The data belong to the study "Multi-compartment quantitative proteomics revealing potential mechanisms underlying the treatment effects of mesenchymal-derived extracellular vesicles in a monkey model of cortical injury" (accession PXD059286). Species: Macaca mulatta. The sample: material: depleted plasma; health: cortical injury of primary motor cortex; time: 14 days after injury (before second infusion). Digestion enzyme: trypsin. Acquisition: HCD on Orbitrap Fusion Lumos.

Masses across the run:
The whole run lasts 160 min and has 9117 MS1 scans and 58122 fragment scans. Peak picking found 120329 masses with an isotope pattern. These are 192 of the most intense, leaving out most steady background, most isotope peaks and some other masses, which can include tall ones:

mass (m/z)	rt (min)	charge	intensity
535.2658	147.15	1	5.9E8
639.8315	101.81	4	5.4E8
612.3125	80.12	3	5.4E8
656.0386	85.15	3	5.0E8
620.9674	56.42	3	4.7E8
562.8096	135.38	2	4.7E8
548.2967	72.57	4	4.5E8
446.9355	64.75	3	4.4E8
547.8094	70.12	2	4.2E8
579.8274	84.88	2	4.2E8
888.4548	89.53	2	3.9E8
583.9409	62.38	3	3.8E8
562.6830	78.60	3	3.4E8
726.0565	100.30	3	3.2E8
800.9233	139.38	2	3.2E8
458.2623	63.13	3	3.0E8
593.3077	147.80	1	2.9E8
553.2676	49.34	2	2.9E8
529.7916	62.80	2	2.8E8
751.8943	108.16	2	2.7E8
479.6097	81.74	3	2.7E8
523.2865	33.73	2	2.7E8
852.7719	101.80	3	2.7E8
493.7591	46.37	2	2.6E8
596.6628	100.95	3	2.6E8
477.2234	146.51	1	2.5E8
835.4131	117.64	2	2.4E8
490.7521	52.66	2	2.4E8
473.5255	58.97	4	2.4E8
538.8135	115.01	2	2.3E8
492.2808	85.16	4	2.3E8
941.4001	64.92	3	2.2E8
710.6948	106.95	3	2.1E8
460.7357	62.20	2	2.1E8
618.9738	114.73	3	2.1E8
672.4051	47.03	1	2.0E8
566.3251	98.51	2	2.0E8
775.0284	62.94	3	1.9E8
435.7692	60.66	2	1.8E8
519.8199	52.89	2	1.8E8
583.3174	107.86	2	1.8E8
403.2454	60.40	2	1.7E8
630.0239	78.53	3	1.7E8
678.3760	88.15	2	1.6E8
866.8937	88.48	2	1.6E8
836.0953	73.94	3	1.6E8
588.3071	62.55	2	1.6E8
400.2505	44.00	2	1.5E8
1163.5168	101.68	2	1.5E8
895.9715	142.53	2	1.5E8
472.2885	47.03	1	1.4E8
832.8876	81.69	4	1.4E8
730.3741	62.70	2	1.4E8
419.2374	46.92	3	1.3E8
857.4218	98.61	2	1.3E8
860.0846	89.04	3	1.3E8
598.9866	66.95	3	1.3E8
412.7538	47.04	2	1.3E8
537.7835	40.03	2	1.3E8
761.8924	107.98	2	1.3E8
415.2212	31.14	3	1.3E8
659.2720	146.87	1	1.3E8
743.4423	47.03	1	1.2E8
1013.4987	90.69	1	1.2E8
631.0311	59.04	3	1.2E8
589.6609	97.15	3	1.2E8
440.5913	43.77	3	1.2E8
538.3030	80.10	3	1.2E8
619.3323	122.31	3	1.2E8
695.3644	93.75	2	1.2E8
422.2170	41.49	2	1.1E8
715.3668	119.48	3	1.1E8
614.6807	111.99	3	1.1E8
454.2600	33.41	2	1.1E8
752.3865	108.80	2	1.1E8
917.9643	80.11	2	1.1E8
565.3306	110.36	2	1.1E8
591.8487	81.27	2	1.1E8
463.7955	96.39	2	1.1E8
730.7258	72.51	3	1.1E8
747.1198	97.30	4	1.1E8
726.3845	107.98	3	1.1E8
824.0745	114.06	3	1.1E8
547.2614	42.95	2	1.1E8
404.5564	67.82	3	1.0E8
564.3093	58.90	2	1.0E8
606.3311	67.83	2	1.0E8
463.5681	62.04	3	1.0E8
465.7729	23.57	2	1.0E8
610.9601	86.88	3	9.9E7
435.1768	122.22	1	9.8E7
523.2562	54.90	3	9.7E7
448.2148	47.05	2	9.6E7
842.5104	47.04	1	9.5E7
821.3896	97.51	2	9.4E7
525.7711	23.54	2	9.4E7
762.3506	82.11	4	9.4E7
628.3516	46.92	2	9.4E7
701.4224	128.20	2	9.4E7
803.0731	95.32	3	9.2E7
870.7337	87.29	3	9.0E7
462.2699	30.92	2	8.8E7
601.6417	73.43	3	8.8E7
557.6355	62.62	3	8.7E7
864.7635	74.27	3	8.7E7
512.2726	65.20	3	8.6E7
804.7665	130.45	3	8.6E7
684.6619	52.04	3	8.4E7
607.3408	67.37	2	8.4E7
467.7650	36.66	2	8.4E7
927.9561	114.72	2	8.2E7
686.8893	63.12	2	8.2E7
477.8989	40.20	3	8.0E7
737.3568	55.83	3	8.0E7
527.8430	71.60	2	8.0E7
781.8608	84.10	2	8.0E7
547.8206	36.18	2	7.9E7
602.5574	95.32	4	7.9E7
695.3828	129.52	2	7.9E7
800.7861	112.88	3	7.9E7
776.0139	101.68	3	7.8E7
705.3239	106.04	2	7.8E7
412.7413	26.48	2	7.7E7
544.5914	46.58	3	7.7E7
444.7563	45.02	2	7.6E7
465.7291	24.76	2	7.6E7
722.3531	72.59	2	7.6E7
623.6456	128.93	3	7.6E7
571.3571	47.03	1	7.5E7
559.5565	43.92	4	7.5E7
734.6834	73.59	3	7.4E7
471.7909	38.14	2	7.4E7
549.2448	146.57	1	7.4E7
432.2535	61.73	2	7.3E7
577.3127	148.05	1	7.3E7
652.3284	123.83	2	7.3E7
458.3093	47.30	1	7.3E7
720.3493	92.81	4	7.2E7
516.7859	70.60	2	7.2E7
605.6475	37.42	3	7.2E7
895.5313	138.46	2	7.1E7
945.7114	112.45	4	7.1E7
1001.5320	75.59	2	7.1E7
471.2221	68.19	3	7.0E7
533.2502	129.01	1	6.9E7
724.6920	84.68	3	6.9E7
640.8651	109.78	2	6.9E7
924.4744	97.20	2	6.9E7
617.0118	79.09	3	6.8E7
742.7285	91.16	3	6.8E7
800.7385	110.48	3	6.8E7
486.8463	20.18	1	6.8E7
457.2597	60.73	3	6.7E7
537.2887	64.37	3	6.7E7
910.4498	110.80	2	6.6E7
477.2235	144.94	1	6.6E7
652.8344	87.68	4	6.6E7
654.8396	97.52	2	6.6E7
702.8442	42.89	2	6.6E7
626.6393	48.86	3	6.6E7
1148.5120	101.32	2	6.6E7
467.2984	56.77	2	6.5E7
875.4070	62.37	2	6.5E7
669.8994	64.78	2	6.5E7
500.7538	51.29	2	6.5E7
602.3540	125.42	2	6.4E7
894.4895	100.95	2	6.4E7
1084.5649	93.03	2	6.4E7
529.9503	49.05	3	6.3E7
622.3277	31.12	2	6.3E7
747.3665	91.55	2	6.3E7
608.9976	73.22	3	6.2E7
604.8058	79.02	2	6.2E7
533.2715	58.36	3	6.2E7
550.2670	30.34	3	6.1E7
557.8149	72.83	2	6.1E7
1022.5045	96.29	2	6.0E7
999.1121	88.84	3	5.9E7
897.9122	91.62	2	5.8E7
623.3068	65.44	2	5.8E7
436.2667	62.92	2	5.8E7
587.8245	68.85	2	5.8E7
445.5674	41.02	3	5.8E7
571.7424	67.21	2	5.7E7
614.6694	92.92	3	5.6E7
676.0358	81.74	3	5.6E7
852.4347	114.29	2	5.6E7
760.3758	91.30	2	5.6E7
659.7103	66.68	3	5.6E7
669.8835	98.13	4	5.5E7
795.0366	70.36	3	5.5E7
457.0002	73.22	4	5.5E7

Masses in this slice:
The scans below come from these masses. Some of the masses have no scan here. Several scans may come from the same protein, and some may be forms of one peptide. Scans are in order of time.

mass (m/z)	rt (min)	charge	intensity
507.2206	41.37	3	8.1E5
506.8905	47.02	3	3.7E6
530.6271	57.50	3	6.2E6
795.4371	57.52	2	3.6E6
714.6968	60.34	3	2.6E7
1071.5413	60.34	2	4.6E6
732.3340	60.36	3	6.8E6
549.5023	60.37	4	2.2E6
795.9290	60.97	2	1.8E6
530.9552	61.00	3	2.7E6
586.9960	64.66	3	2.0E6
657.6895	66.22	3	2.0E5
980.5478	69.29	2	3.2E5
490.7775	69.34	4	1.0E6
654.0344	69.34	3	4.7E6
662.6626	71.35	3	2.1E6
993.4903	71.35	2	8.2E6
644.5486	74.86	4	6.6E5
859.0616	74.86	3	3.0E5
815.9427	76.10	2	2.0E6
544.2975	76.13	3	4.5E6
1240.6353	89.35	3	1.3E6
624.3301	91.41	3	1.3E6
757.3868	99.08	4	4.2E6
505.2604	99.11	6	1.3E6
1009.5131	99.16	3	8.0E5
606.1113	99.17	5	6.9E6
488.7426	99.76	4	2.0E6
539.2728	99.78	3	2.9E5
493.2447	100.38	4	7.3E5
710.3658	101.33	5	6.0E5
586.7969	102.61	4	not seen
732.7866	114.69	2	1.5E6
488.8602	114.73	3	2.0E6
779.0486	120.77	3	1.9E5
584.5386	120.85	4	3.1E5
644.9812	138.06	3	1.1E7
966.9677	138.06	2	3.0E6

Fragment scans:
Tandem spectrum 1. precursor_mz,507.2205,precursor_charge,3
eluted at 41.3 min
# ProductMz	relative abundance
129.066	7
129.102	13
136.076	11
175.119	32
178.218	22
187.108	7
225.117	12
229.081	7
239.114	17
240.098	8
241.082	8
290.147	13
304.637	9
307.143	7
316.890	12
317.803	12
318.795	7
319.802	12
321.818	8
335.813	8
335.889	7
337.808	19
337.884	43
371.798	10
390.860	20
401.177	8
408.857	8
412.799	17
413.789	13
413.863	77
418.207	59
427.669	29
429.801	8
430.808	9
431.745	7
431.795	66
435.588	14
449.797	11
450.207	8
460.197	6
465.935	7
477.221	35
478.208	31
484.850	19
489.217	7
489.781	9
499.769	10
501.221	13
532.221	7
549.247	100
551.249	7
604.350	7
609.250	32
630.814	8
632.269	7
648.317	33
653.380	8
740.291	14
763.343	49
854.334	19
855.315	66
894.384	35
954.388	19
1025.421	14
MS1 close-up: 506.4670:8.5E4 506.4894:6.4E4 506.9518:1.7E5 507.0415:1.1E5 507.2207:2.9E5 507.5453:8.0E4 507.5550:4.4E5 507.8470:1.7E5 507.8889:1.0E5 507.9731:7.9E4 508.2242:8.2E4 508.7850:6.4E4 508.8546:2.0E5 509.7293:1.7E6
What each peak is:
549.247  y4
855.315  b7-NH3
418.207  y3
763.343  y6
477.221  b4-H2O
894.384  y7
648.317  y5
609.250  b5-NH3
175.119  y1
478.208  b4-NH3
427.669  b7-H2O++
854.334  b7-H2O
954.388  b8-NH3
239.114  b2-H2O
740.291  b6-NH3
1025.421  y8
501.221  precursor-H2O+++
290.147  y2
304.637  b5-H2O++
240.098  b2-NH3
401.177  y3-NH3
532.221  y4-NH3
632.269  y10++
Leading candidate: QQTHMMDVMQDR (almost certain, 99%)
From: Clusterin (CLU, A0A5F7ZJ02)

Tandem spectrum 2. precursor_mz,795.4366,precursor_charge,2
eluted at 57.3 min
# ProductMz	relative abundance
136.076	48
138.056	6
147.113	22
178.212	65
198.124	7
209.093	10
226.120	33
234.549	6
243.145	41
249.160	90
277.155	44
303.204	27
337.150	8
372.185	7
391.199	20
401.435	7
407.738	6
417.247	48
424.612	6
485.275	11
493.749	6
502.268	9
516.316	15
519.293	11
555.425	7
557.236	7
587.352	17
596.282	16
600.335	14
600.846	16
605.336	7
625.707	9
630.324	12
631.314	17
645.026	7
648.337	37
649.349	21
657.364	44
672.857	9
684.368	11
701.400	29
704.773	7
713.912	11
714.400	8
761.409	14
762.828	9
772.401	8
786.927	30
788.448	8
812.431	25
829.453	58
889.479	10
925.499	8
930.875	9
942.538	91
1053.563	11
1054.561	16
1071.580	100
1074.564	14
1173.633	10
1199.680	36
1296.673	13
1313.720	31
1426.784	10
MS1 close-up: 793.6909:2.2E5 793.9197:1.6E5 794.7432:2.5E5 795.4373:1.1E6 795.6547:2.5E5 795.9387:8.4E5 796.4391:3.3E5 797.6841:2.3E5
What each peak is:
1071.580  y10
942.538  y9
249.160  a2
829.453  y8
417.247  y4
136.076  imm(Y)
657.364  y12++
277.155  b2
243.145  int(NK)
648.337  b5
1199.680  y11
1313.720  y12
786.927  precursor-NH3++
701.400  y7
303.204  y3
812.431  y8-NH3
147.113  y1
391.199  b3
631.314  b5-NH3
587.352  y6
1054.561  y10-NH3
516.316  y5
1074.564  b9
630.324  b5-H2O
684.368  y7-NH3
1053.563  y10-H2O
519.293  b4
485.275  int(LNKE)
713.912  y13++
1173.633  b10
889.479  b7
672.857  b12++
502.268  b8++
372.185  int(NKE)
493.749  b8-NH3++
Leading candidate: YLNKEIQNAVNGVK (almost certain, 99%)
From: Clusterin (CLU, A0A5F7ZJ02)

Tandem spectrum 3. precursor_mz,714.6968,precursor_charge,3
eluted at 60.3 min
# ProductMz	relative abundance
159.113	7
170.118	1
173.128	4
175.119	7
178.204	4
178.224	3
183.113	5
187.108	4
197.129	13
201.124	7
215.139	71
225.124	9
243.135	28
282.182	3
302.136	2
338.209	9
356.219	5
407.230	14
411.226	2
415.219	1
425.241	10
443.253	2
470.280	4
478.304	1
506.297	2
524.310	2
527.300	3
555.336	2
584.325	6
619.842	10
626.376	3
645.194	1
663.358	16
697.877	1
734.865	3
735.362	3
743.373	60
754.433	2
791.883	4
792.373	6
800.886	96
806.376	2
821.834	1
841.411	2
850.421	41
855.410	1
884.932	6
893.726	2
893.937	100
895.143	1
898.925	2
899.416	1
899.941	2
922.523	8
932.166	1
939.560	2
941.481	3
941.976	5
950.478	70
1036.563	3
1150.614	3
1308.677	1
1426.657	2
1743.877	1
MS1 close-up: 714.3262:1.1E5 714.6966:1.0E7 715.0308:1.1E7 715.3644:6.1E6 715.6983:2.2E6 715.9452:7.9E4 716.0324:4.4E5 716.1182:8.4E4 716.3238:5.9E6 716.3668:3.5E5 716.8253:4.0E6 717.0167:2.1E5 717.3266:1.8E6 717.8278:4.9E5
What each peak is:
893.937  y16++
800.886  y14++
215.139  a2
950.478  y17++
743.373  y13++
850.421  y15++
243.135  b2
663.358  y12++
425.241  b4-H2O
619.842  y11++
338.209  b3-H2O
225.124  b2-H2O
922.523  y8-NH3
159.113  int(SV-CO)
175.119  y1
201.124  int(LS)
792.373  y14-NH3++
884.932  y16-H2O++
584.325  y10++
183.113  int(LS-H2O)
941.976  y17-H2O++ isotope
356.219  b3
470.280  y8++
173.128  int(LS-CO)
187.108  int(SV)
791.883  y14-H2O++
735.362  y13-NH3++ isotope
734.865  y13-NH3++
1150.614  y10-NH3
527.300  y9++
1036.563  y9-NH3
626.376  y5-NH3
941.481  y17-H2O++
939.560  y8
302.136  int(SVD)
754.433  y6-NH3
841.411  y15-H2O++
524.310  b5-H2O
555.336  y4-NH3
443.253  b4
415.219  int(LSVD)
1308.677  y12-NH3
Leading candidate: EILSVDC[+57.0215]SANNPAQAQLRR (almost certain, 99%)
From: Clusterin (CLU, A0A5F7ZJ02)

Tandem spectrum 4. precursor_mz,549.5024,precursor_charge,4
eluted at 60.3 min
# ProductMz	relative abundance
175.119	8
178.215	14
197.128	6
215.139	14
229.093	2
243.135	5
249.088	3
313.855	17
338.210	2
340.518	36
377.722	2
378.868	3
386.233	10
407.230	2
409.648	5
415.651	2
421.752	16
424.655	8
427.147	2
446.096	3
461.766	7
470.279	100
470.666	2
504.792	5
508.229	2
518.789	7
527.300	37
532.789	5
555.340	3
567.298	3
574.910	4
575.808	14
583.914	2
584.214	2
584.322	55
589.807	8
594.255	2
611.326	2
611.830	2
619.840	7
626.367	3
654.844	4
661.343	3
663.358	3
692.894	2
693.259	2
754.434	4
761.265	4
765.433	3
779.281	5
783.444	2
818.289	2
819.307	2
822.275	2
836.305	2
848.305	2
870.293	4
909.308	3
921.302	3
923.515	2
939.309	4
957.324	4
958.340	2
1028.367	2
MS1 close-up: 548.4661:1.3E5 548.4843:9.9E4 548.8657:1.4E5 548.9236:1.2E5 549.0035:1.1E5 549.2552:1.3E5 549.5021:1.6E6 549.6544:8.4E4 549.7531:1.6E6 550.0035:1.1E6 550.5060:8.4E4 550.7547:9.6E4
Compared with scan 3, the neutral mass is about 52.91 Da heavier. Shared peaks include that scan's b2, y1, y8++, y9++, y10++, y11++ and y12++.
What each peak is:
470.279  y8++
584.322  y10++
527.300  y9++
313.855  y8+++
421.752  y7++
215.139  y5+++
575.808  y10-NH3++
386.233  y6++
175.119  y1
461.766  y8-NH3++
619.840  y11++
518.789  y9-NH3++
243.135  b2
754.434  y6-NH3
957.324  b8
939.309  b8-H2O
870.293  b7
654.844  y12-NH3++
663.358  y12++
555.340  y4-NH3
338.210  b3-H2O
1028.367  b9
611.830  y11-NH3++ isotope
611.326  y11-NH3++
229.093  int(NN)
377.722  y6-NH3++
Leading candidate: EILSVDC[+57.0215]SANNPAQAQLRR, carrying an iron(III) ion in place of three protons (+52.911 Da) at an undetermined site (highly likely, 90%)
From: Clusterin (CLU, A0A5F7ZJ02)

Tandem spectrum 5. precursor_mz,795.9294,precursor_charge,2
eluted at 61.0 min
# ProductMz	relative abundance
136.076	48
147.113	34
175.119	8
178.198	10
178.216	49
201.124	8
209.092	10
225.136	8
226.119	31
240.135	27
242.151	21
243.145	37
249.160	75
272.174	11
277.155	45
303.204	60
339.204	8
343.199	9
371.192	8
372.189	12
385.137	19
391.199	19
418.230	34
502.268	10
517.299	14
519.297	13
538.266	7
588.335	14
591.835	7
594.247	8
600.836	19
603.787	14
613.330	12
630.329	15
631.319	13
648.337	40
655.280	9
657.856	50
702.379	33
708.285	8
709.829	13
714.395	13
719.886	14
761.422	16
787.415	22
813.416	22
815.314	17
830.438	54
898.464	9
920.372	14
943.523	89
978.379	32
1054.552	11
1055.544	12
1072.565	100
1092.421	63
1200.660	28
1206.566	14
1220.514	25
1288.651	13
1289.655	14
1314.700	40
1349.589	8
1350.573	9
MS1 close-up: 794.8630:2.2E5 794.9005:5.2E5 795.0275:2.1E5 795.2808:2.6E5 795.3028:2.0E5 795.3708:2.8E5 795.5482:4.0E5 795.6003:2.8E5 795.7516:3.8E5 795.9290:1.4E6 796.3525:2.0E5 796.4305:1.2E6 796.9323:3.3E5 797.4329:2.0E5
Relative to scan 2, the neutral mass is about 0.99 Da heavier. Recurring here: scan 2's b2, b3, b4, b5, b8++, y1 and y3. Shifted by that mass: that scan's y4 to 418.230, y5 to 517.299, y6 to 588.335, y7 to 702.379, y8 to 830.438.
What each peak is:
1072.565  y10
943.523  y9
249.160  a2
303.204  y3
830.438  y8
657.856  y12++
136.076  imm(Y)
277.155  b2
648.337  b5
1314.700  y12
243.145  int(NK)
418.230  y4
147.113  y1
702.379  y7
1200.660  y11
813.416  y8-NH3
787.415  precursor-NH3++
242.151  int(IQ)
600.836  y11++
391.199  b3
761.422  b6
630.329  b5-H2O
1289.655  b11 isotope
517.299  y5
588.335  y6
1288.651  b11
519.297  b4
714.395  y13++
372.189  int(NKE)
1055.544  y10-NH3
1054.552  y10-H2O
502.268  b8++
371.192  int(EIQ)
Leading candidate: YLNKEIQNAVN[+0.9840]GVK (almost certain, 99%)
From: Clusterin (CLU, A0A5F7ZJ02)

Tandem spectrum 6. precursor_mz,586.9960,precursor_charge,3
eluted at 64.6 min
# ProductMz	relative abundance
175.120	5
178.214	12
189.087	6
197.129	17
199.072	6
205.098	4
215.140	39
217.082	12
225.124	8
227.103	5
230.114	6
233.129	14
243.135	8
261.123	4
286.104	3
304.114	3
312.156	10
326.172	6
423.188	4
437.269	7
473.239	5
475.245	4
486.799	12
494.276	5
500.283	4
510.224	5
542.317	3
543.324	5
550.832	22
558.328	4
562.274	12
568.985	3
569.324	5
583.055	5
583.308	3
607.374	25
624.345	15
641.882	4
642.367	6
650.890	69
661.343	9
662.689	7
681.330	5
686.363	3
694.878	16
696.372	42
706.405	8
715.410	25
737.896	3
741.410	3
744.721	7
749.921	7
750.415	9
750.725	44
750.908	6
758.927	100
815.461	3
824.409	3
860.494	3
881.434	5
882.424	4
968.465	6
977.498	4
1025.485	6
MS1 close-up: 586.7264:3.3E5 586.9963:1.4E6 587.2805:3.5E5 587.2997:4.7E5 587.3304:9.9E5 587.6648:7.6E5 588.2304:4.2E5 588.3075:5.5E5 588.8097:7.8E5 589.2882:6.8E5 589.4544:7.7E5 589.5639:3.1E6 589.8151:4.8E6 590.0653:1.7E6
What each peak is:
758.927  y13++
650.890  y11++
215.140  a2
715.410  y12++
607.374  y10++
550.832  y9++
217.082  int(SE)
486.799  y8++
312.156  b3-H2O
750.415  y13-NH3++
225.124  b2-H2O
706.405  y12-H2O++
243.135  b2
437.269  y7++
749.921  y13-H2O++
199.072  int(SE-H2O)
189.087  int(SE-CO)
500.283  int(ERLT)
641.882  y11-H2O++
542.317  y9-NH3++
815.461  y14++
286.104  int(SES-H2O)
304.114  int(SES)
Leading candidate: ELSESLQVAERLTRK (almost certain, 99%)
From: Clusterin (CLU, A0A5F7ZJ02)
Likely also present: FGSGYVSGWGR, charge 2, m/z 586.78; its peaks: y1 175.120, b2 205.098, y4 475.245, y5 562.274, y6 661.343, y7 824.409, y8 881.434, y9 968.465, y10 1025.485

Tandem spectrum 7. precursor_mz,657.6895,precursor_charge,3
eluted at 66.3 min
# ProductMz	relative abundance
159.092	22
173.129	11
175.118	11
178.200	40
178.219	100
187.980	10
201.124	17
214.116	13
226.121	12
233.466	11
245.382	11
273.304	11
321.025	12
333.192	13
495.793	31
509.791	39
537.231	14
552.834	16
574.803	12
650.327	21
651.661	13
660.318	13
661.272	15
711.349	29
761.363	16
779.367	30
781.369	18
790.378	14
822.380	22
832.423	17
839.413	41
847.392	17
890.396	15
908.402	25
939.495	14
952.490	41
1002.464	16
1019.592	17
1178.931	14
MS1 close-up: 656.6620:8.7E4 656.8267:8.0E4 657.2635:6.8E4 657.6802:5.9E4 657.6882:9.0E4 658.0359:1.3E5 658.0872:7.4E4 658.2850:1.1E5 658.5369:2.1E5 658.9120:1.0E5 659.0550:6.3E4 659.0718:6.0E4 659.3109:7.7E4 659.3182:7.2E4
What each peak is:
839.413  y6
952.490  y7
509.791  b8++
711.349  y5
822.380  y6-NH3
159.092  imm(W)
333.192  y2
Leading candidate: LTRKYNELLQSYQWK at M+1 (highly likely, 90%)
From: Clusterin (CLU, A0A5F7ZJ02)

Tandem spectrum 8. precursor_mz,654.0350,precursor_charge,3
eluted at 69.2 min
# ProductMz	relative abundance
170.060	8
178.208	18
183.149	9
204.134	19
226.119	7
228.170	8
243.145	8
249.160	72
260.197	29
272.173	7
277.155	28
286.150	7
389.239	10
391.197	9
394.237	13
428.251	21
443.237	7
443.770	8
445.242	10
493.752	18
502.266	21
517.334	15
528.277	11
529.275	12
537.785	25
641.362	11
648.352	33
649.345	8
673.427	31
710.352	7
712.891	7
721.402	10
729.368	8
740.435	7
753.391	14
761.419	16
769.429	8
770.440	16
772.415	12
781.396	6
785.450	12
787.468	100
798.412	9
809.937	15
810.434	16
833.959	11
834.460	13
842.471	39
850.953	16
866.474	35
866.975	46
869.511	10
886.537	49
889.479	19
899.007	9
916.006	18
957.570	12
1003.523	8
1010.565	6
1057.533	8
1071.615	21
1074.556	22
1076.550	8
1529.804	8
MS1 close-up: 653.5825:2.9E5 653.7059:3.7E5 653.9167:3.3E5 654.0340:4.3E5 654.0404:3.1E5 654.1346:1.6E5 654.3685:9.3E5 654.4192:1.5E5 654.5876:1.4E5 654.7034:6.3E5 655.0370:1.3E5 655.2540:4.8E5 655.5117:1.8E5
Against scan 2, this peptide measures about 370.22 Da heavier. The peaks in common include that scan's b2, b3, b7, b8++ and b9. Shifted by that mass: scan 2's y1 to 517.334 (y4 here), y3 to 673.427 (y6 here), y4 to 787.468 (y7 here), y5 to 886.537 (y8 here), y6 to 957.570 (y9 here).
What each peak is:
787.468  y7
249.160  a2
886.537  y8
842.471  y15++
648.352  precursor-NH3+++
673.427  y6
260.197  y2
277.155  b2
537.785  b9++
1074.556  b9
502.266  b8++
1071.615  y10
889.479  b7
493.752  b8-NH3++
850.953  b15++
770.440  y7-NH3
761.419  b6
517.334  y4
834.460  y15-NH3++ isotope
394.237  y7++
529.275  b9-NH3++
957.570  y9
785.450  y14++
833.959  y15-NH3++
869.511  y8-NH3
721.402  y13++
445.242  b7++
389.239  y3
391.197  b3
899.007  y16++
228.170  int(VK)
243.145  int(NK)
1057.533  b9-NH3
443.770  y8++
1003.523  b8
712.891  y13-NH3++
Leading candidate: YLNKEIQNAVNGVKEIK (almost certain, 99%)
From: Clusterin (CLU, A0A5F7ZJ02)

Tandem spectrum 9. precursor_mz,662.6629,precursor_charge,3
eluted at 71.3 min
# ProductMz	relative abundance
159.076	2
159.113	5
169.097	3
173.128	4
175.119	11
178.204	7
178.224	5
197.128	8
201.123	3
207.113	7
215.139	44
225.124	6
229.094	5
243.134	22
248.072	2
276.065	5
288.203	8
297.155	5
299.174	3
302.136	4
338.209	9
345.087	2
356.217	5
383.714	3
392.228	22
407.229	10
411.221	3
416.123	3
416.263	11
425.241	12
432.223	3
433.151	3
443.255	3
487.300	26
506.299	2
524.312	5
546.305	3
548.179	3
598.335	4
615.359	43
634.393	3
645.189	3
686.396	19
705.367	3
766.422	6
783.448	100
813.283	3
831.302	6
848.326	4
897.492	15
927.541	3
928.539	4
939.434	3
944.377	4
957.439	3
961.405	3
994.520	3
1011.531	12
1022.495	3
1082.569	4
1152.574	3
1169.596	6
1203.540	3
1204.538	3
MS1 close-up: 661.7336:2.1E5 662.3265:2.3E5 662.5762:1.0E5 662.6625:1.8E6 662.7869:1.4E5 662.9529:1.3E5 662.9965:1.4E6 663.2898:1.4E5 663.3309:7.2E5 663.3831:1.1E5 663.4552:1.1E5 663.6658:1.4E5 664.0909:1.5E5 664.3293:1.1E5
Compared with scan 3, this peptide measures about 156.10 Da lighter. Recurring here: scan 3's b2, b3, b4 and y1. Shifted by that mass, divided by the ion's charge: scan 3's y8 to 783.448 (y7 here), y8++ to 392.228 (y7++ here).
What each peak is:
783.448  y7
215.139  a2
615.359  y5
487.300  y4
243.134  b2
392.228  y7++
686.396  y6
897.492  y8
1011.531  y9
425.241  b4-H2O
175.119  y1
416.263  y3
338.209  b3-H2O
288.203  y2
1169.596  y11
225.124  b2-H2O
766.422  y7-NH3
524.312  b5-H2O
356.217  b3
229.094  int(NN)
276.065  int(DC[+57.0215])
297.155  int(PAQ)
1082.569  y10
302.136  int(SVD)
598.335  y5-NH3
173.128  int(LS-CO)
1204.538  b11 isotope
201.123  int(LS)
383.714  y7-NH3++
443.255  b4
957.439  b9-H2O
1152.574  y11-NH3
1203.540  b11
433.151  int(C[+57.0215]SAN)
169.097  int(PA)
159.076  int(SA)
248.072  int(C[+57.0215]S)
Leading candidate: EILSVDC[+57.0215]SANNPAQAQLR (almost certain, 99%)
From: Clusterin (CLU, A0A5F7ZJ02)

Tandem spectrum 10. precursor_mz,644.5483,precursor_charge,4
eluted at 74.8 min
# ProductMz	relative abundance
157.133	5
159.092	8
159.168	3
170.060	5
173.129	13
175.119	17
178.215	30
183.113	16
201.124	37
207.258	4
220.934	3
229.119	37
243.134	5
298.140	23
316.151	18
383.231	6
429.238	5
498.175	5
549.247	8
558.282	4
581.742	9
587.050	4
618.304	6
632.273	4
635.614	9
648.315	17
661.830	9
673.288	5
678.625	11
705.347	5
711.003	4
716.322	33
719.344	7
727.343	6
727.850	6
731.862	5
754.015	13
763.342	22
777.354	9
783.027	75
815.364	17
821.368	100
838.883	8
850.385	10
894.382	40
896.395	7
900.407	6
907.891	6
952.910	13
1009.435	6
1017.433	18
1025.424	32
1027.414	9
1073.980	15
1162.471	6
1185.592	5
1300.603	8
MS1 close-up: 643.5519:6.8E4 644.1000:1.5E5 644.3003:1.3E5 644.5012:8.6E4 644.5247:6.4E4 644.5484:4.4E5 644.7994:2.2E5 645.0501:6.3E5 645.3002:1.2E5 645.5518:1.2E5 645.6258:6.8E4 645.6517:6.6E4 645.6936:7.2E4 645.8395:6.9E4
Against scan 1, the neutral mass is about 1055.52 Da heavier. The peaks in common include scan 1's y1, y4, y5, y6, y7, y8 and y10++.
What each peak is:
821.368  y20+++
783.027  y19+++
894.382  y7
201.124  a2
229.119  b2
716.322  y17+++
1025.424  y8
298.140  b3-H2O
763.342  y6
316.151  b3
1017.433  y16++
648.315  y5
175.119  y1
1073.980  y17++
952.910  y15++
754.015  y18+++
678.625  y16+++
635.614  y15+++
581.742  y9++
549.247  y4
429.238  b4
243.134  int(LE)
632.273  y10++
Leading candidate: IDSLLENDRQQTHMMDVMQDR (almost certain, 99%)
From: Clusterin (CLU, A0A5F7ZJ02)

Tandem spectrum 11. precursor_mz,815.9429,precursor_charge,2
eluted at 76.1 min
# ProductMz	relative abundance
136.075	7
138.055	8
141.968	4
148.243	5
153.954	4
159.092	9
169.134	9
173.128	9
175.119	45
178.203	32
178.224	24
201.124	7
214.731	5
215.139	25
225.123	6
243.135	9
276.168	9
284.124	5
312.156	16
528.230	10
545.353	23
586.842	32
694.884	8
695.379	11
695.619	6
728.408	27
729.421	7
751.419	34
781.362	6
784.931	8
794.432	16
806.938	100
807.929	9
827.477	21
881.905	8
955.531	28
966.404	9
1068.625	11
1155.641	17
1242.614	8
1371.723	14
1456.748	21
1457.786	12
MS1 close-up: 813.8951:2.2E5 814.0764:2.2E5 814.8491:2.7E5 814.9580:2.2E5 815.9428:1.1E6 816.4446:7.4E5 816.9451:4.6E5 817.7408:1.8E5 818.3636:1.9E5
Against scan 6, this peptide measures about 128.09 Da lighter. Recurring here: scan 6's b2. Moved by the same mass, divided by the ion's charge: scan 6's y11++ to 586.842 (y10++ here), y13++ to 694.884 (y12++ here), y14++ to 751.419 (y13++ here).
What each peak is:
806.938  precursor-H2O++
175.119  y1
751.419  y13++
586.842  y10++
955.531  y8-NH3
728.408  y6-NH3
215.139  a2
545.353  y4
1456.748  b13
827.477  y7-NH3
1155.641  y10-NH3
312.156  b3-H2O
1371.723  y12-NH3
1068.625  y9-NH3
528.230  b5-H2O
173.128  int(LS-CO)
276.168  y2
243.135  b2
1242.614  b11
694.884  y12++
201.124  int(LS)
225.123  b2-H2O
Leading candidate: ELSESLQVAERLTR (almost certain, 99%)
From: Clusterin (CLU, A0A5F7ZJ02)

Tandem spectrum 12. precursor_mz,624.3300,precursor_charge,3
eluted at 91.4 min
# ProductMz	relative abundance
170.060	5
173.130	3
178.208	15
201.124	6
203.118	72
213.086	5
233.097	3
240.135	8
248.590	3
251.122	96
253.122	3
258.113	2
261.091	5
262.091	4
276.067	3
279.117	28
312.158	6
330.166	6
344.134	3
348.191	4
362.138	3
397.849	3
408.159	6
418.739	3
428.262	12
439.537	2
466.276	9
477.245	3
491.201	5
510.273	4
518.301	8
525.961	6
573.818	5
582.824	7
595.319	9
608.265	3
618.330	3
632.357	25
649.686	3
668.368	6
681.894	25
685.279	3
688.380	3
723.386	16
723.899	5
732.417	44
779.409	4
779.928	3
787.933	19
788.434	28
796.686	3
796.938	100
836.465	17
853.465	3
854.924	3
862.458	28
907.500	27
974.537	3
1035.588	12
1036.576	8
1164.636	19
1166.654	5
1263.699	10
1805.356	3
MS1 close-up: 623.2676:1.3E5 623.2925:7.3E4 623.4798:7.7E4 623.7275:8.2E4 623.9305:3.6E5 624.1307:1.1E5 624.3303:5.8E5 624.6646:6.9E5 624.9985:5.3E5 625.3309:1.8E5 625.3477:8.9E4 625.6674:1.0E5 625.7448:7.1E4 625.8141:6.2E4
What each peak is:
796.938  y13++
251.122  a2
732.417  y12++
279.117  b2
788.434  y13-NH3++
862.458  y14++
907.500  y7
632.357  y10++
681.894  y11++
787.933  y13-H2O++
1164.636  y9
836.465  y6
723.386  y5
1035.588  y8
1263.699  y10
595.319  y4
466.276  y3
518.301  y8++
582.824  y9++
201.124  int(TV)
312.158  int(ETV-H2O)
408.159  b3
330.166  int(ETV)
573.818  y9-H2O++
723.899  y12-NH3++
491.201  b4-H2O
261.091  int(ME)
618.330  precursor-H2O+++
853.465  y14-H2O++
233.097  int(ME-CO)
418.739  y6++
173.130  int(TV-CO)
362.138  int(MET)
Leading candidate: FMETVVEKALQEYRK (almost certain, 99%)
From: Clusterin (CLU, A0A5F7ZJ02)

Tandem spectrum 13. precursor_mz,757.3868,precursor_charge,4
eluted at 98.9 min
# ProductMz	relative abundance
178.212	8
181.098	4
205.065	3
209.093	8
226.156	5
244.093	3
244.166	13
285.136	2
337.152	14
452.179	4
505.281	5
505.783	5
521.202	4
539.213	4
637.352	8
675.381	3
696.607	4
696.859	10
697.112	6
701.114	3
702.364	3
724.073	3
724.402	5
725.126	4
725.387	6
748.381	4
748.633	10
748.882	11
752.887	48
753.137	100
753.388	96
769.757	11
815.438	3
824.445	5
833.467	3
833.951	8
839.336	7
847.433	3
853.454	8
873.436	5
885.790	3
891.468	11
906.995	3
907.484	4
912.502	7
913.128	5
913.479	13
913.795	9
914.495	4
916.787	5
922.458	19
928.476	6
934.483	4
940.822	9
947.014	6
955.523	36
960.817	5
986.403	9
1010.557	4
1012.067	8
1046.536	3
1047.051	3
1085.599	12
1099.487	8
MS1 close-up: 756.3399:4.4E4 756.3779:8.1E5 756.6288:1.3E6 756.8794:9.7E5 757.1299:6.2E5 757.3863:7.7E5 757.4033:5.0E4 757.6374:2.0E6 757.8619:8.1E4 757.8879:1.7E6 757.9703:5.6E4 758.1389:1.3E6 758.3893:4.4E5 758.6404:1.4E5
What each peak is:
753.137  precursor-NH3++++
753.388  precursor-NH3++++ isotope
752.887  precursor-H2O++++
955.523  y15++
337.152  b3-H2O
244.166  y2
1085.599  y17++
891.468  y21+++
769.757  y18+++
986.403  b8-H2O
637.352  y15+++
1012.067  y16++
1099.487  b9-H2O
209.093  b2-H2O
839.336  b7-H2O
947.014  y15-NH3++
928.476  b22+++
824.445  y13-H2O++
960.817  b23+++
724.402  y17+++ isotope
505.281  int(FLPF)
226.156  y2-H2O
452.179  b4-H2O
539.213  b5-H2O
725.126  y23++++
906.995  y14++
833.467  y13++
724.073  y17+++
244.093  int(QD)
285.136  int(HF)
Leading candidate: EPQDSYHFLPFSLPHRRPHFFFPK (highly likely, 90%)
From: Clusterin (CLU, A0A5F7ZJ02)

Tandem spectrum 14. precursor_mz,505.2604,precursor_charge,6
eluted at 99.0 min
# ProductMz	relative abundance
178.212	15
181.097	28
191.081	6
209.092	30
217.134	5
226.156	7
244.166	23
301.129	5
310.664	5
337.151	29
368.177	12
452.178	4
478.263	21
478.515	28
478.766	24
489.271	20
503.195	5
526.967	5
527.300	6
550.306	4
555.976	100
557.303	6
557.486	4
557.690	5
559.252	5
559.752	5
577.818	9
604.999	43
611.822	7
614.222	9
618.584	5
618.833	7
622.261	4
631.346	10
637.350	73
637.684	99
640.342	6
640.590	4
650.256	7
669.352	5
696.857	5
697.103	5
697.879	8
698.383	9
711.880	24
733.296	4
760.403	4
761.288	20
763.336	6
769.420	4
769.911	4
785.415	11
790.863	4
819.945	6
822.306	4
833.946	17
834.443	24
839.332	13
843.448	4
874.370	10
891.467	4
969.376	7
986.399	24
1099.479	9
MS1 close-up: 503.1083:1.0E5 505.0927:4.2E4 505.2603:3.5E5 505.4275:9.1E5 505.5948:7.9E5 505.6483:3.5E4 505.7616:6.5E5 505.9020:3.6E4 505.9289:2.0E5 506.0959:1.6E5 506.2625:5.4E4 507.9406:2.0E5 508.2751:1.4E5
Same neutral mass as scan 13, at another charge and at about the same time. The peaks in common include scan 13's y2, y15+++ and y21+++.
What each peak is:
555.976  y13+++
637.684  y15+++ isotope
637.350  y15+++
604.999  y14+++
209.092  b2-H2O
337.151  b3-H2O
986.399  b8-H2O
244.166  y2
489.271  y11+++
839.332  b7-H2O
1099.479  b9-H2O
226.156  y2-H2O
527.300  y12+++ isotope
526.967  y12+++
559.752  b9++ isotope
301.129  int(YH)
559.252  b9++
891.467  y21+++
452.178  b4-H2O
Leading candidate: EPQDSYHFLPFSLPHRRPHFFFPK (highly likely, 90%)
From: Clusterin (CLU, A0A5F7ZJ02)

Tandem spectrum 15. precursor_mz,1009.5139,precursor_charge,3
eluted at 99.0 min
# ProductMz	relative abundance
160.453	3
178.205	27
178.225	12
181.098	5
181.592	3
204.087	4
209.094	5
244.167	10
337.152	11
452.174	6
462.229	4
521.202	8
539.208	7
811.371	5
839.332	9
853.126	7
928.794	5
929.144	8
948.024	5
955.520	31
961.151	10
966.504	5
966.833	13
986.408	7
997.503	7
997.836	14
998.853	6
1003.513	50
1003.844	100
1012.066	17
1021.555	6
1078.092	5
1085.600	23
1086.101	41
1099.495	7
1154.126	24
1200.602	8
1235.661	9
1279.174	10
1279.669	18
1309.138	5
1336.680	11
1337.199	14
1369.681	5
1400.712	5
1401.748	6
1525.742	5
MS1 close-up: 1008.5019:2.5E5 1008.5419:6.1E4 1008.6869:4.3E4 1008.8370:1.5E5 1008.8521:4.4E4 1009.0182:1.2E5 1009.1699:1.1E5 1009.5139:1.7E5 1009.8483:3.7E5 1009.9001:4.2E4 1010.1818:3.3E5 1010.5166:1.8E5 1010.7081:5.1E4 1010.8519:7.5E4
The same neutral mass as scan 13, at another charge and at about the same time. Shared peaks include that scan's y2, y15++, y16++ and y17++.
What each peak is:
1003.844  precursor-NH3+++
1003.513  precursor-H2O+++
1086.101  y17++ isotope
955.520  y15++
1154.126  y18++
1085.600  y17++
1279.669  y20++ isotope
1012.066  y16++
966.833  y23+++ isotope
337.152  b3-H2O
1336.680  y21++
1279.174  y20++
244.167  y2
1235.661  y19++
839.332  b7-H2O
1099.495  b9-H2O
539.208  b5-H2O
986.408  b8-H2O
452.174  b4-H2O
1400.712  y22++
966.504  y23+++
209.094  b2-H2O
Leading candidate: EPQDSYHFLPFSLPHRRPHFFFPK (highly likely, 90%)
From: Clusterin (CLU, A0A5F7ZJ02)

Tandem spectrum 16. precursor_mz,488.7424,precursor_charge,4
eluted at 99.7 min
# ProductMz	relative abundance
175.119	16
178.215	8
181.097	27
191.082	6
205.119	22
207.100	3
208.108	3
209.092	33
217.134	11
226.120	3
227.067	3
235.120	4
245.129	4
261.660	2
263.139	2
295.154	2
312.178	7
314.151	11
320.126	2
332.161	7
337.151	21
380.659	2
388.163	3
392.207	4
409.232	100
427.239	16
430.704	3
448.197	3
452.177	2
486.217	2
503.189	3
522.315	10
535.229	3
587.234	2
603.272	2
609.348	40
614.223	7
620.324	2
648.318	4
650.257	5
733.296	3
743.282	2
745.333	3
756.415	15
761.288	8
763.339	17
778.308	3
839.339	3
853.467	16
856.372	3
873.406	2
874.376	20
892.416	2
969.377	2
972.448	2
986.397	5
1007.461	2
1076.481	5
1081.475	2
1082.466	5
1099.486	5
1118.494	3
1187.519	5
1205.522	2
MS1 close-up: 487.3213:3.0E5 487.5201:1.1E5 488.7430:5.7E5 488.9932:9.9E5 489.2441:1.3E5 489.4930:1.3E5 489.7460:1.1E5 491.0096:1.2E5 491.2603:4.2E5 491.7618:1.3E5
What each peak is:
409.232  y3
609.348  y5
209.092  b2
181.097  a2
205.119  y3++
337.151  b3
427.239  y7++
853.467  y7
175.119  y1
756.415  y6
217.134  int(PF-CO)
314.151  int(PFS-H2O)
522.315  y4
312.178  y2
332.161  int(PFS)
191.082  b2-H2O
1099.486  b9
986.397  b8
1082.466  b9-NH3
245.129  int(PF)
235.120  int(PH)
392.207  y3-NH3
226.120  int(PQ)
839.339  b7
388.163  int(SYH)
535.229  int(SYHF)
503.189  int(DSYH)
448.197  int(YHF)
261.660  y4++
452.177  b4
969.377  b8-NH3
320.126  b3-NH3
1081.475  b9-H2O
295.154  y2-NH3
Leading candidate: [-18.0106]-EPQDSYHFLPFSLPHR (more likely than not, 70%)
From: Clusterin (CLU, A0A5F7ZJ02), if the peptide is right

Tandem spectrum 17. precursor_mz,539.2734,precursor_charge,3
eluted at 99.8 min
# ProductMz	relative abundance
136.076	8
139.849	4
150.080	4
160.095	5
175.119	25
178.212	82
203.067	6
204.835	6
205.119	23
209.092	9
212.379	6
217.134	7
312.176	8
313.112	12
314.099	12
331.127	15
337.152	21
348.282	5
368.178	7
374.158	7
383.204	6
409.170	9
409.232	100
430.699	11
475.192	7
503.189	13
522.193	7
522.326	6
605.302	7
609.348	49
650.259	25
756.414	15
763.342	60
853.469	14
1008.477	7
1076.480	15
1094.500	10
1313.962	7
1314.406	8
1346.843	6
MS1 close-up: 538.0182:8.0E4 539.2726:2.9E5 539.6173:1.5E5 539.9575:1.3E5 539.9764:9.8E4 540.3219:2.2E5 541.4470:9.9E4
What each peak is:
409.232  y3
763.342  b6
609.348  y5
650.259  b5
175.119  y1
205.119  y3++
756.414  y6
1076.480  b9-H2O
853.469  y7
503.189  b4
430.699  b7++
1094.500  b9
136.076  imm(Y)
312.176  y2
475.192  a4
203.067  b2
Leading candidate: DSYHFLPFSLPHR (almost certain, 99%)
From: Clusterin (CLU, A0A5F7ZJ02)

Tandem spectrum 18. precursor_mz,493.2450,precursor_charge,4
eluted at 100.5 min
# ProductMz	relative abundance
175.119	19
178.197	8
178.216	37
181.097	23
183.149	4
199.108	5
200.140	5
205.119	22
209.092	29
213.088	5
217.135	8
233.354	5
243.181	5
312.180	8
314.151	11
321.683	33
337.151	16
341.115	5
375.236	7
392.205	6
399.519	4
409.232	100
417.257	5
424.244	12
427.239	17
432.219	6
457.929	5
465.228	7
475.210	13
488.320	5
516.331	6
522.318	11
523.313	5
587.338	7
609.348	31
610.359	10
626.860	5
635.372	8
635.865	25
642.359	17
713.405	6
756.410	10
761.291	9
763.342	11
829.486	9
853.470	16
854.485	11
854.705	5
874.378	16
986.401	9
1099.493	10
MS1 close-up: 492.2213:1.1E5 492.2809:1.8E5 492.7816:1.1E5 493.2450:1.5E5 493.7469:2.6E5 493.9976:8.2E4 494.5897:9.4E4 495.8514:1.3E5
Relative to scan 17, this peptide measures about 354.15 Da heavier. Shared peaks include that scan's y1, y2, y3, y3++, y5, y6 and y7.
What each peak is:
409.232  y3
609.348  y5
209.092  b2-H2O
205.119  y3++
175.119  y1
427.239  y7++
853.470  y7
337.151  b3-H2O
522.318  y4
756.410  y6
1099.493  b9-H2O
986.401  b8-H2O
312.180  y2
392.205  y3-NH3
199.108  a2
Leading candidate: EPQDSYHFLPFSLPHR (highly likely, 90%)
From: Clusterin (CLU, A0A5F7ZJ02)

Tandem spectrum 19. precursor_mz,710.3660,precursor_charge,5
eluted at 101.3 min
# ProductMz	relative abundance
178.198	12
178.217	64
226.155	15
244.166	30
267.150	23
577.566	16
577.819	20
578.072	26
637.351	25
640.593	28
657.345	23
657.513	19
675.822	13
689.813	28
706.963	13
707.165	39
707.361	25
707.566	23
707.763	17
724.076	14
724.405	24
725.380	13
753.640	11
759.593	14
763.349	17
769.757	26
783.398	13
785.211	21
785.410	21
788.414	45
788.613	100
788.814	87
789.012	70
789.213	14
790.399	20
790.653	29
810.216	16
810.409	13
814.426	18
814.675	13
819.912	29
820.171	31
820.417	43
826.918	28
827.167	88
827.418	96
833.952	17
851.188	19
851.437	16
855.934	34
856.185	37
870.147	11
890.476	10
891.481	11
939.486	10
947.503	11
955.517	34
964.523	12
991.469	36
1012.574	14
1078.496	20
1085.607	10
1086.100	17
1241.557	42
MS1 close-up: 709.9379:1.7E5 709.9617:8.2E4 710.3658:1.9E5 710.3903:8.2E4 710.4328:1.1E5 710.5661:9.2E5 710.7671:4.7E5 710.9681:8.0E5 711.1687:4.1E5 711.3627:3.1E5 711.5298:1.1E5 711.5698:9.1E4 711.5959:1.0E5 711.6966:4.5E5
Against scan 15, the neutral mass is about 521.27 Da heavier. The peaks in common include that scan's y2, y15++ and y17++.
What each peak is:
1241.557  b10
707.165  precursor-NH3^5 isotope
991.469  b8
955.517  y15++
244.166  y2
689.813  b11++
769.757  y18+++
707.361  precursor-NH3^5 2nd isotope
637.351  y15+++
724.405  y17+++ isotope
267.150  a2
707.566  precursor-NH3^5 3rd isotope
1078.496  b9
1086.100  y17++ isotope
763.349  b12++
226.155  y2-H2O
724.076  y17+++
706.963  precursor-NH3^5
1085.607  y17++
Leading candidate: FFAREPQDSYHFLPFSLPHRRPHFFFPK (highly likely, 90%)
From: Clusterin (CLU, A0A5F7ZJ02)

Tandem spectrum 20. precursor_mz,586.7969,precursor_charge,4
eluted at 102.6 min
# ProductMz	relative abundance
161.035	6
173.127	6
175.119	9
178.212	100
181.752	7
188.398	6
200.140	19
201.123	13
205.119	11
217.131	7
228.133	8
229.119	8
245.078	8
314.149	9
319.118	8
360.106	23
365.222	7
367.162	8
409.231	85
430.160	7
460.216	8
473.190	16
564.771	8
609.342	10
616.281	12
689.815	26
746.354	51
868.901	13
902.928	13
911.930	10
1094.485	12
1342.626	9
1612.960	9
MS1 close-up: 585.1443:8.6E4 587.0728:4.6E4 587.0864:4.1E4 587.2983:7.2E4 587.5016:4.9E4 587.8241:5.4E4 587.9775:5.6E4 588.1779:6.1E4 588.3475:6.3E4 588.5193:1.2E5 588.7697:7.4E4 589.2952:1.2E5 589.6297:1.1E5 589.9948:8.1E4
Compared with scan 18, this peptide measures about 374.21 Da heavier. The peaks in common include that scan's y1, y3, y3++ and y5.
What each peak is:
409.231  y3
746.354  b12++
689.815  b11++
902.928  b15-H2O++
201.123  int(SL)
616.281  b10++
1094.485  b9
205.119  y3++
609.342  y5
911.930  b15++
175.119  y1
460.216  b11+++
173.127  int(SL-CO)
Leading candidate: FAREPQDSYHFLPFSLPHR (highly likely, 90%)
From: Clusterin (CLU, A0A5F7ZJ02)

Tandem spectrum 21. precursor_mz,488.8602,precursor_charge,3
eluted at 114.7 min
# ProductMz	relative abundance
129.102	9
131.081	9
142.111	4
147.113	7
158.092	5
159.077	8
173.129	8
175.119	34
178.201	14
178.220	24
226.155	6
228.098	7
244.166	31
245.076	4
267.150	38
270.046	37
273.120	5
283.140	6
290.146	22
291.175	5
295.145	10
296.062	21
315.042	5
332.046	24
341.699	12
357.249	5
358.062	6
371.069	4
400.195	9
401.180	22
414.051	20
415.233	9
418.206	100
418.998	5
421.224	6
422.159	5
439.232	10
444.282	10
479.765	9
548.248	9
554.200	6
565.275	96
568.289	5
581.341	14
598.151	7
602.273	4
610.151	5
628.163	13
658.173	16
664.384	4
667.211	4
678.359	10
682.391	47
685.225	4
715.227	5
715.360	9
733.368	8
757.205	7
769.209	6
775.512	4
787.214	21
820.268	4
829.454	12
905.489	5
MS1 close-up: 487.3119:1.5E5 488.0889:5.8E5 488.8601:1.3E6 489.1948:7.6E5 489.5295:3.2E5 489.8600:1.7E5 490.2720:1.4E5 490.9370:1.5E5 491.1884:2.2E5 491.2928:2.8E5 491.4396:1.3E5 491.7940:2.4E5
What each peak is:
418.206  y3
565.275  y4
175.119  y1
401.180  y3-NH3
290.146  y2
787.214  b7
658.173  b6
678.359  y5
131.081  a2
548.248  y4-NH3
400.195  y3-H2O
159.077  b2
228.098  b3-H2O
283.140  y4++
769.209  b7-H2O
273.120  y2-NH3
158.092  y1-NH3
Leading candidate: ASSIMDELFQDR and an iron(III) ion in place of three protons (+52.911 Da), position not fixed by the fragments (highly likely, 90%)
From: Clusterin (CLU, A0A5F7ZJ02)

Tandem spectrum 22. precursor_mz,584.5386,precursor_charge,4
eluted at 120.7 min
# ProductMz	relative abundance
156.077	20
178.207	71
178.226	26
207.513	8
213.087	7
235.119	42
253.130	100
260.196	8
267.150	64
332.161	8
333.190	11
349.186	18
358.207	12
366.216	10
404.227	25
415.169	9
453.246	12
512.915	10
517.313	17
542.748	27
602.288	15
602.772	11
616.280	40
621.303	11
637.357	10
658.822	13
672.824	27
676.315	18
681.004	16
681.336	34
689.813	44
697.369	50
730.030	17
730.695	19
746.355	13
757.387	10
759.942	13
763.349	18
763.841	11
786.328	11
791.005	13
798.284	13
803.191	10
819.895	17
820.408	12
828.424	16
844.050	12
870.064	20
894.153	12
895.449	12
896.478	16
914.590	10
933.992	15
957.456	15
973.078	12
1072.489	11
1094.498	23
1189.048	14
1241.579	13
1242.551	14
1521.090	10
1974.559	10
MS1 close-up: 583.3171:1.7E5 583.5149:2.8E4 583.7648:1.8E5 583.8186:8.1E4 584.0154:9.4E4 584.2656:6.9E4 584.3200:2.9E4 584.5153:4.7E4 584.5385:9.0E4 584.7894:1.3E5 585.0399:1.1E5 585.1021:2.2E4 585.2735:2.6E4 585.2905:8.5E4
Relative to scan 19, this peptide measures about 1212.67 Da lighter. Shared peaks include that scan's b10, b11++ and b12++. Shifted by that mass, divided by the ion's charge: scan 19's y15++ to 349.186 (y6++ here).
What each peak is:
253.130  y2
267.150  a2
697.369  y6
689.813  b11++
235.119  y2-H2O
681.336  y17+++ isotope
156.077  y1
349.186  y6++
763.349  b12++
819.895  b13++
730.030  y18+++
681.004  y17+++
1241.579  b10
453.246  y4
366.216  y3
332.161  int(PFS)
Leading candidate: FFAREPQDSYHFLPFSLPH (almost certain, 99%)
From: Clusterin (CLU, A0A5F7ZJ02)

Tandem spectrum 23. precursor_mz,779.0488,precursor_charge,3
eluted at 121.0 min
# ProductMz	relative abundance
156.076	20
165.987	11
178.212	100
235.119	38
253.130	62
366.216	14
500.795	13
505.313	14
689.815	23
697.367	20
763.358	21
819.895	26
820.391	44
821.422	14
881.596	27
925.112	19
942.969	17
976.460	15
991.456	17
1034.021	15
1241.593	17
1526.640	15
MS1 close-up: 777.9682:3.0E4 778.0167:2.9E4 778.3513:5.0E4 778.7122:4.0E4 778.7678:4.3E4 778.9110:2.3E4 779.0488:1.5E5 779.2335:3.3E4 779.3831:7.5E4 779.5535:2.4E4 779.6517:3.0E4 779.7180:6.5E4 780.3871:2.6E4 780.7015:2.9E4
The same neutral mass as scan 22, in a different charge state and at about the same time. Shared peaks include that scan's b11++, b12++, b13++, y1, y2, y3 and y6.
What each peak is:
253.130  y2
820.391  b13++ isotope
235.119  y2-H2O
819.895  b13++
689.815  b11++
763.358  b12++
697.367  y6
156.076  y1
991.456  b8
976.460  b16-H2O++
366.216  y3
Leading candidate: FFAREPQDSYHFLPFSLPH (highly likely, 90%)
From: Clusterin (CLU, A0A5F7ZJ02)

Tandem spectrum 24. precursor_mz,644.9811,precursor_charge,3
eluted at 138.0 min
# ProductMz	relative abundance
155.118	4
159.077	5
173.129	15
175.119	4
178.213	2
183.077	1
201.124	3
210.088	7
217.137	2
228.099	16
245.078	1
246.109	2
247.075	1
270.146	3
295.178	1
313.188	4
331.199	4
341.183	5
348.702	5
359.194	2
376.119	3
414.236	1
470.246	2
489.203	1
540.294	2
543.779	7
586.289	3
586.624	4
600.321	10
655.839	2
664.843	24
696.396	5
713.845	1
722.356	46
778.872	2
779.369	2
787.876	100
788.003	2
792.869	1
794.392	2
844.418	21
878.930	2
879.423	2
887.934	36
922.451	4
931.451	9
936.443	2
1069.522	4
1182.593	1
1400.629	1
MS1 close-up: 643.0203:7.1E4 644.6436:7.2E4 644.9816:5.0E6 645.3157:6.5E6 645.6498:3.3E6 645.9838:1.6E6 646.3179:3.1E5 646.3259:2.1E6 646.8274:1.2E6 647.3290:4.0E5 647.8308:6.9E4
What each peak is:
787.876  y12++
722.356  y11++
887.934  y14++
664.843  y10++
844.418  y13++
228.099  b3-H2O
173.129  int(SI-CO)
600.321  y9++
931.451  y15++
543.779  y8++
159.077  b2
341.183  b4-H2O
348.702  y5++
696.396  y5
175.119  y1
922.451  y7-NH3
1069.522  y8-NH3
331.199  a4
201.124  int(SI)
376.119  int(MDE)
779.369  y12-NH3++
879.423  y14-NH3++
246.109  b3
470.246  y7++
540.294  y4
778.872  y12-H2O++
794.392  y6-NH3
655.839  y10-H2O++
359.194  b4
878.930  y14-H2O++
247.075  int(MD)
713.845  y11-NH3++
489.203  int(IMDE)
245.078  int(DE)
Leading candidate: ASSIMDELFQDRFFAR (almost certain, 99%)
From: Clusterin (CLU, A0A5F7ZJ02)

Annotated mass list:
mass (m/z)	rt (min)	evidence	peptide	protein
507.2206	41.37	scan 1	QQTHMMDVMQDR	CLU
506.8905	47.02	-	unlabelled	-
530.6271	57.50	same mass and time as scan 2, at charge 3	YLNKEIQNAVNGVK	CLU
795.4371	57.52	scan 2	YLNKEIQNAVNGVK	CLU
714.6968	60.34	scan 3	EILSVDC[+57.0215]SANNPAQAQLRR	CLU
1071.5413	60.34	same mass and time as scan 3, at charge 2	EILSVDC[+57.0215]SANNPAQAQLRR	CLU
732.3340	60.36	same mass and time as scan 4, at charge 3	EILSVDC[+57.0215]SANNPAQAQLRR + an iron(III) ion in place of three protons (+52.911 Da) (site open)	CLU
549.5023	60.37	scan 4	EILSVDC[+57.0215]SANNPAQAQLRR and an iron(III) ion in place of three protons (+52.911 Da), position not fixed by the fragments	CLU
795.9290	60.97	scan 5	YLNKEIQNAVN[+0.9840]GVK	CLU
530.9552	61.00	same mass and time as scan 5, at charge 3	YLNKEIQNAVN[+0.9840]GVK	CLU
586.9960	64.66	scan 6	ELSESLQVAERLTRK	CLU
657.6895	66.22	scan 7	LTRKYNELLQSYQWK at M+1	CLU
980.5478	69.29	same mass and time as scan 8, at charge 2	YLNKEIQNAVNGVKEIK	CLU
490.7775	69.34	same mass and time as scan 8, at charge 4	YLNKEIQNAVNGVKEIK	CLU
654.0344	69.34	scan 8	YLNKEIQNAVNGVKEIK	CLU
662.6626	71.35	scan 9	EILSVDC[+57.0215]SANNPAQAQLR	CLU
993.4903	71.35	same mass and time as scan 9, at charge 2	EILSVDC[+57.0215]SANNPAQAQLR	CLU
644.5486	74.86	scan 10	IDSLLENDRQQTHMMDVMQDR	CLU
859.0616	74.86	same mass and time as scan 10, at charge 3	IDSLLENDRQQTHMMDVMQDR	CLU
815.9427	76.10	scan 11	ELSESLQVAERLTR	CLU
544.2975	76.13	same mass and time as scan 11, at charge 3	ELSESLQVAERLTR	CLU
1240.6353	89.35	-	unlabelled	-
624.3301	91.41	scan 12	FMETVVEKALQEYRK	CLU
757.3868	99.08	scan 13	EPQDSYHFLPFSLPHRRPHFFFPK	CLU
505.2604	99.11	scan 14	EPQDSYHFLPFSLPHRRPHFFFPK	CLU
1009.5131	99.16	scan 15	EPQDSYHFLPFSLPHRRPHFFFPK	CLU
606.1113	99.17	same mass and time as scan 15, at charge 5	EPQDSYHFLPFSLPHRRPHFFFPK	CLU
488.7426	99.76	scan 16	[-18.0106]-EPQDSYHFLPFSLPHR (uncertain)	CLU, if the peptide is right
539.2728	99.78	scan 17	DSYHFLPFSLPHR	CLU
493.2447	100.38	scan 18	EPQDSYHFLPFSLPHR	CLU
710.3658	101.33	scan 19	FFAREPQDSYHFLPFSLPHRRPHFFFPK	CLU
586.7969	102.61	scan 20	FAREPQDSYHFLPFSLPHR	CLU
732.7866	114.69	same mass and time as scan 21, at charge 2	ASSIMDELFQDR + an iron(III) ion in place of three protons (+52.911 Da) (site open)	CLU
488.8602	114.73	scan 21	ASSIMDELFQDR with an iron(III) ion in place of three protons (+52.911 Da) (unlocalised)	CLU
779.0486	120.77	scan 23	FFAREPQDSYHFLPFSLPH	CLU
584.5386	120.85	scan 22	FFAREPQDSYHFLPFSLPH	CLU
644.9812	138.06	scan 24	ASSIMDELFQDRFFAR	CLU
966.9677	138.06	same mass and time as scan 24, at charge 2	ASSIMDELFQDRFFAR	CLU

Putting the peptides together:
- Scans 1, 2, 3, 4, 5, 6, 7, 8, 9, 10, 11, 12, 13, 14, 15, 17, 18, 19, 20, 21, 22, 23 and 24: 18 peptides of Clusterin (CLU, A0A5F7ZJ02). These scans cover residues 81-97, 199-219, 223-262, 347-391 and 470-484 of its 489 residues. Scan 16 may belong here too.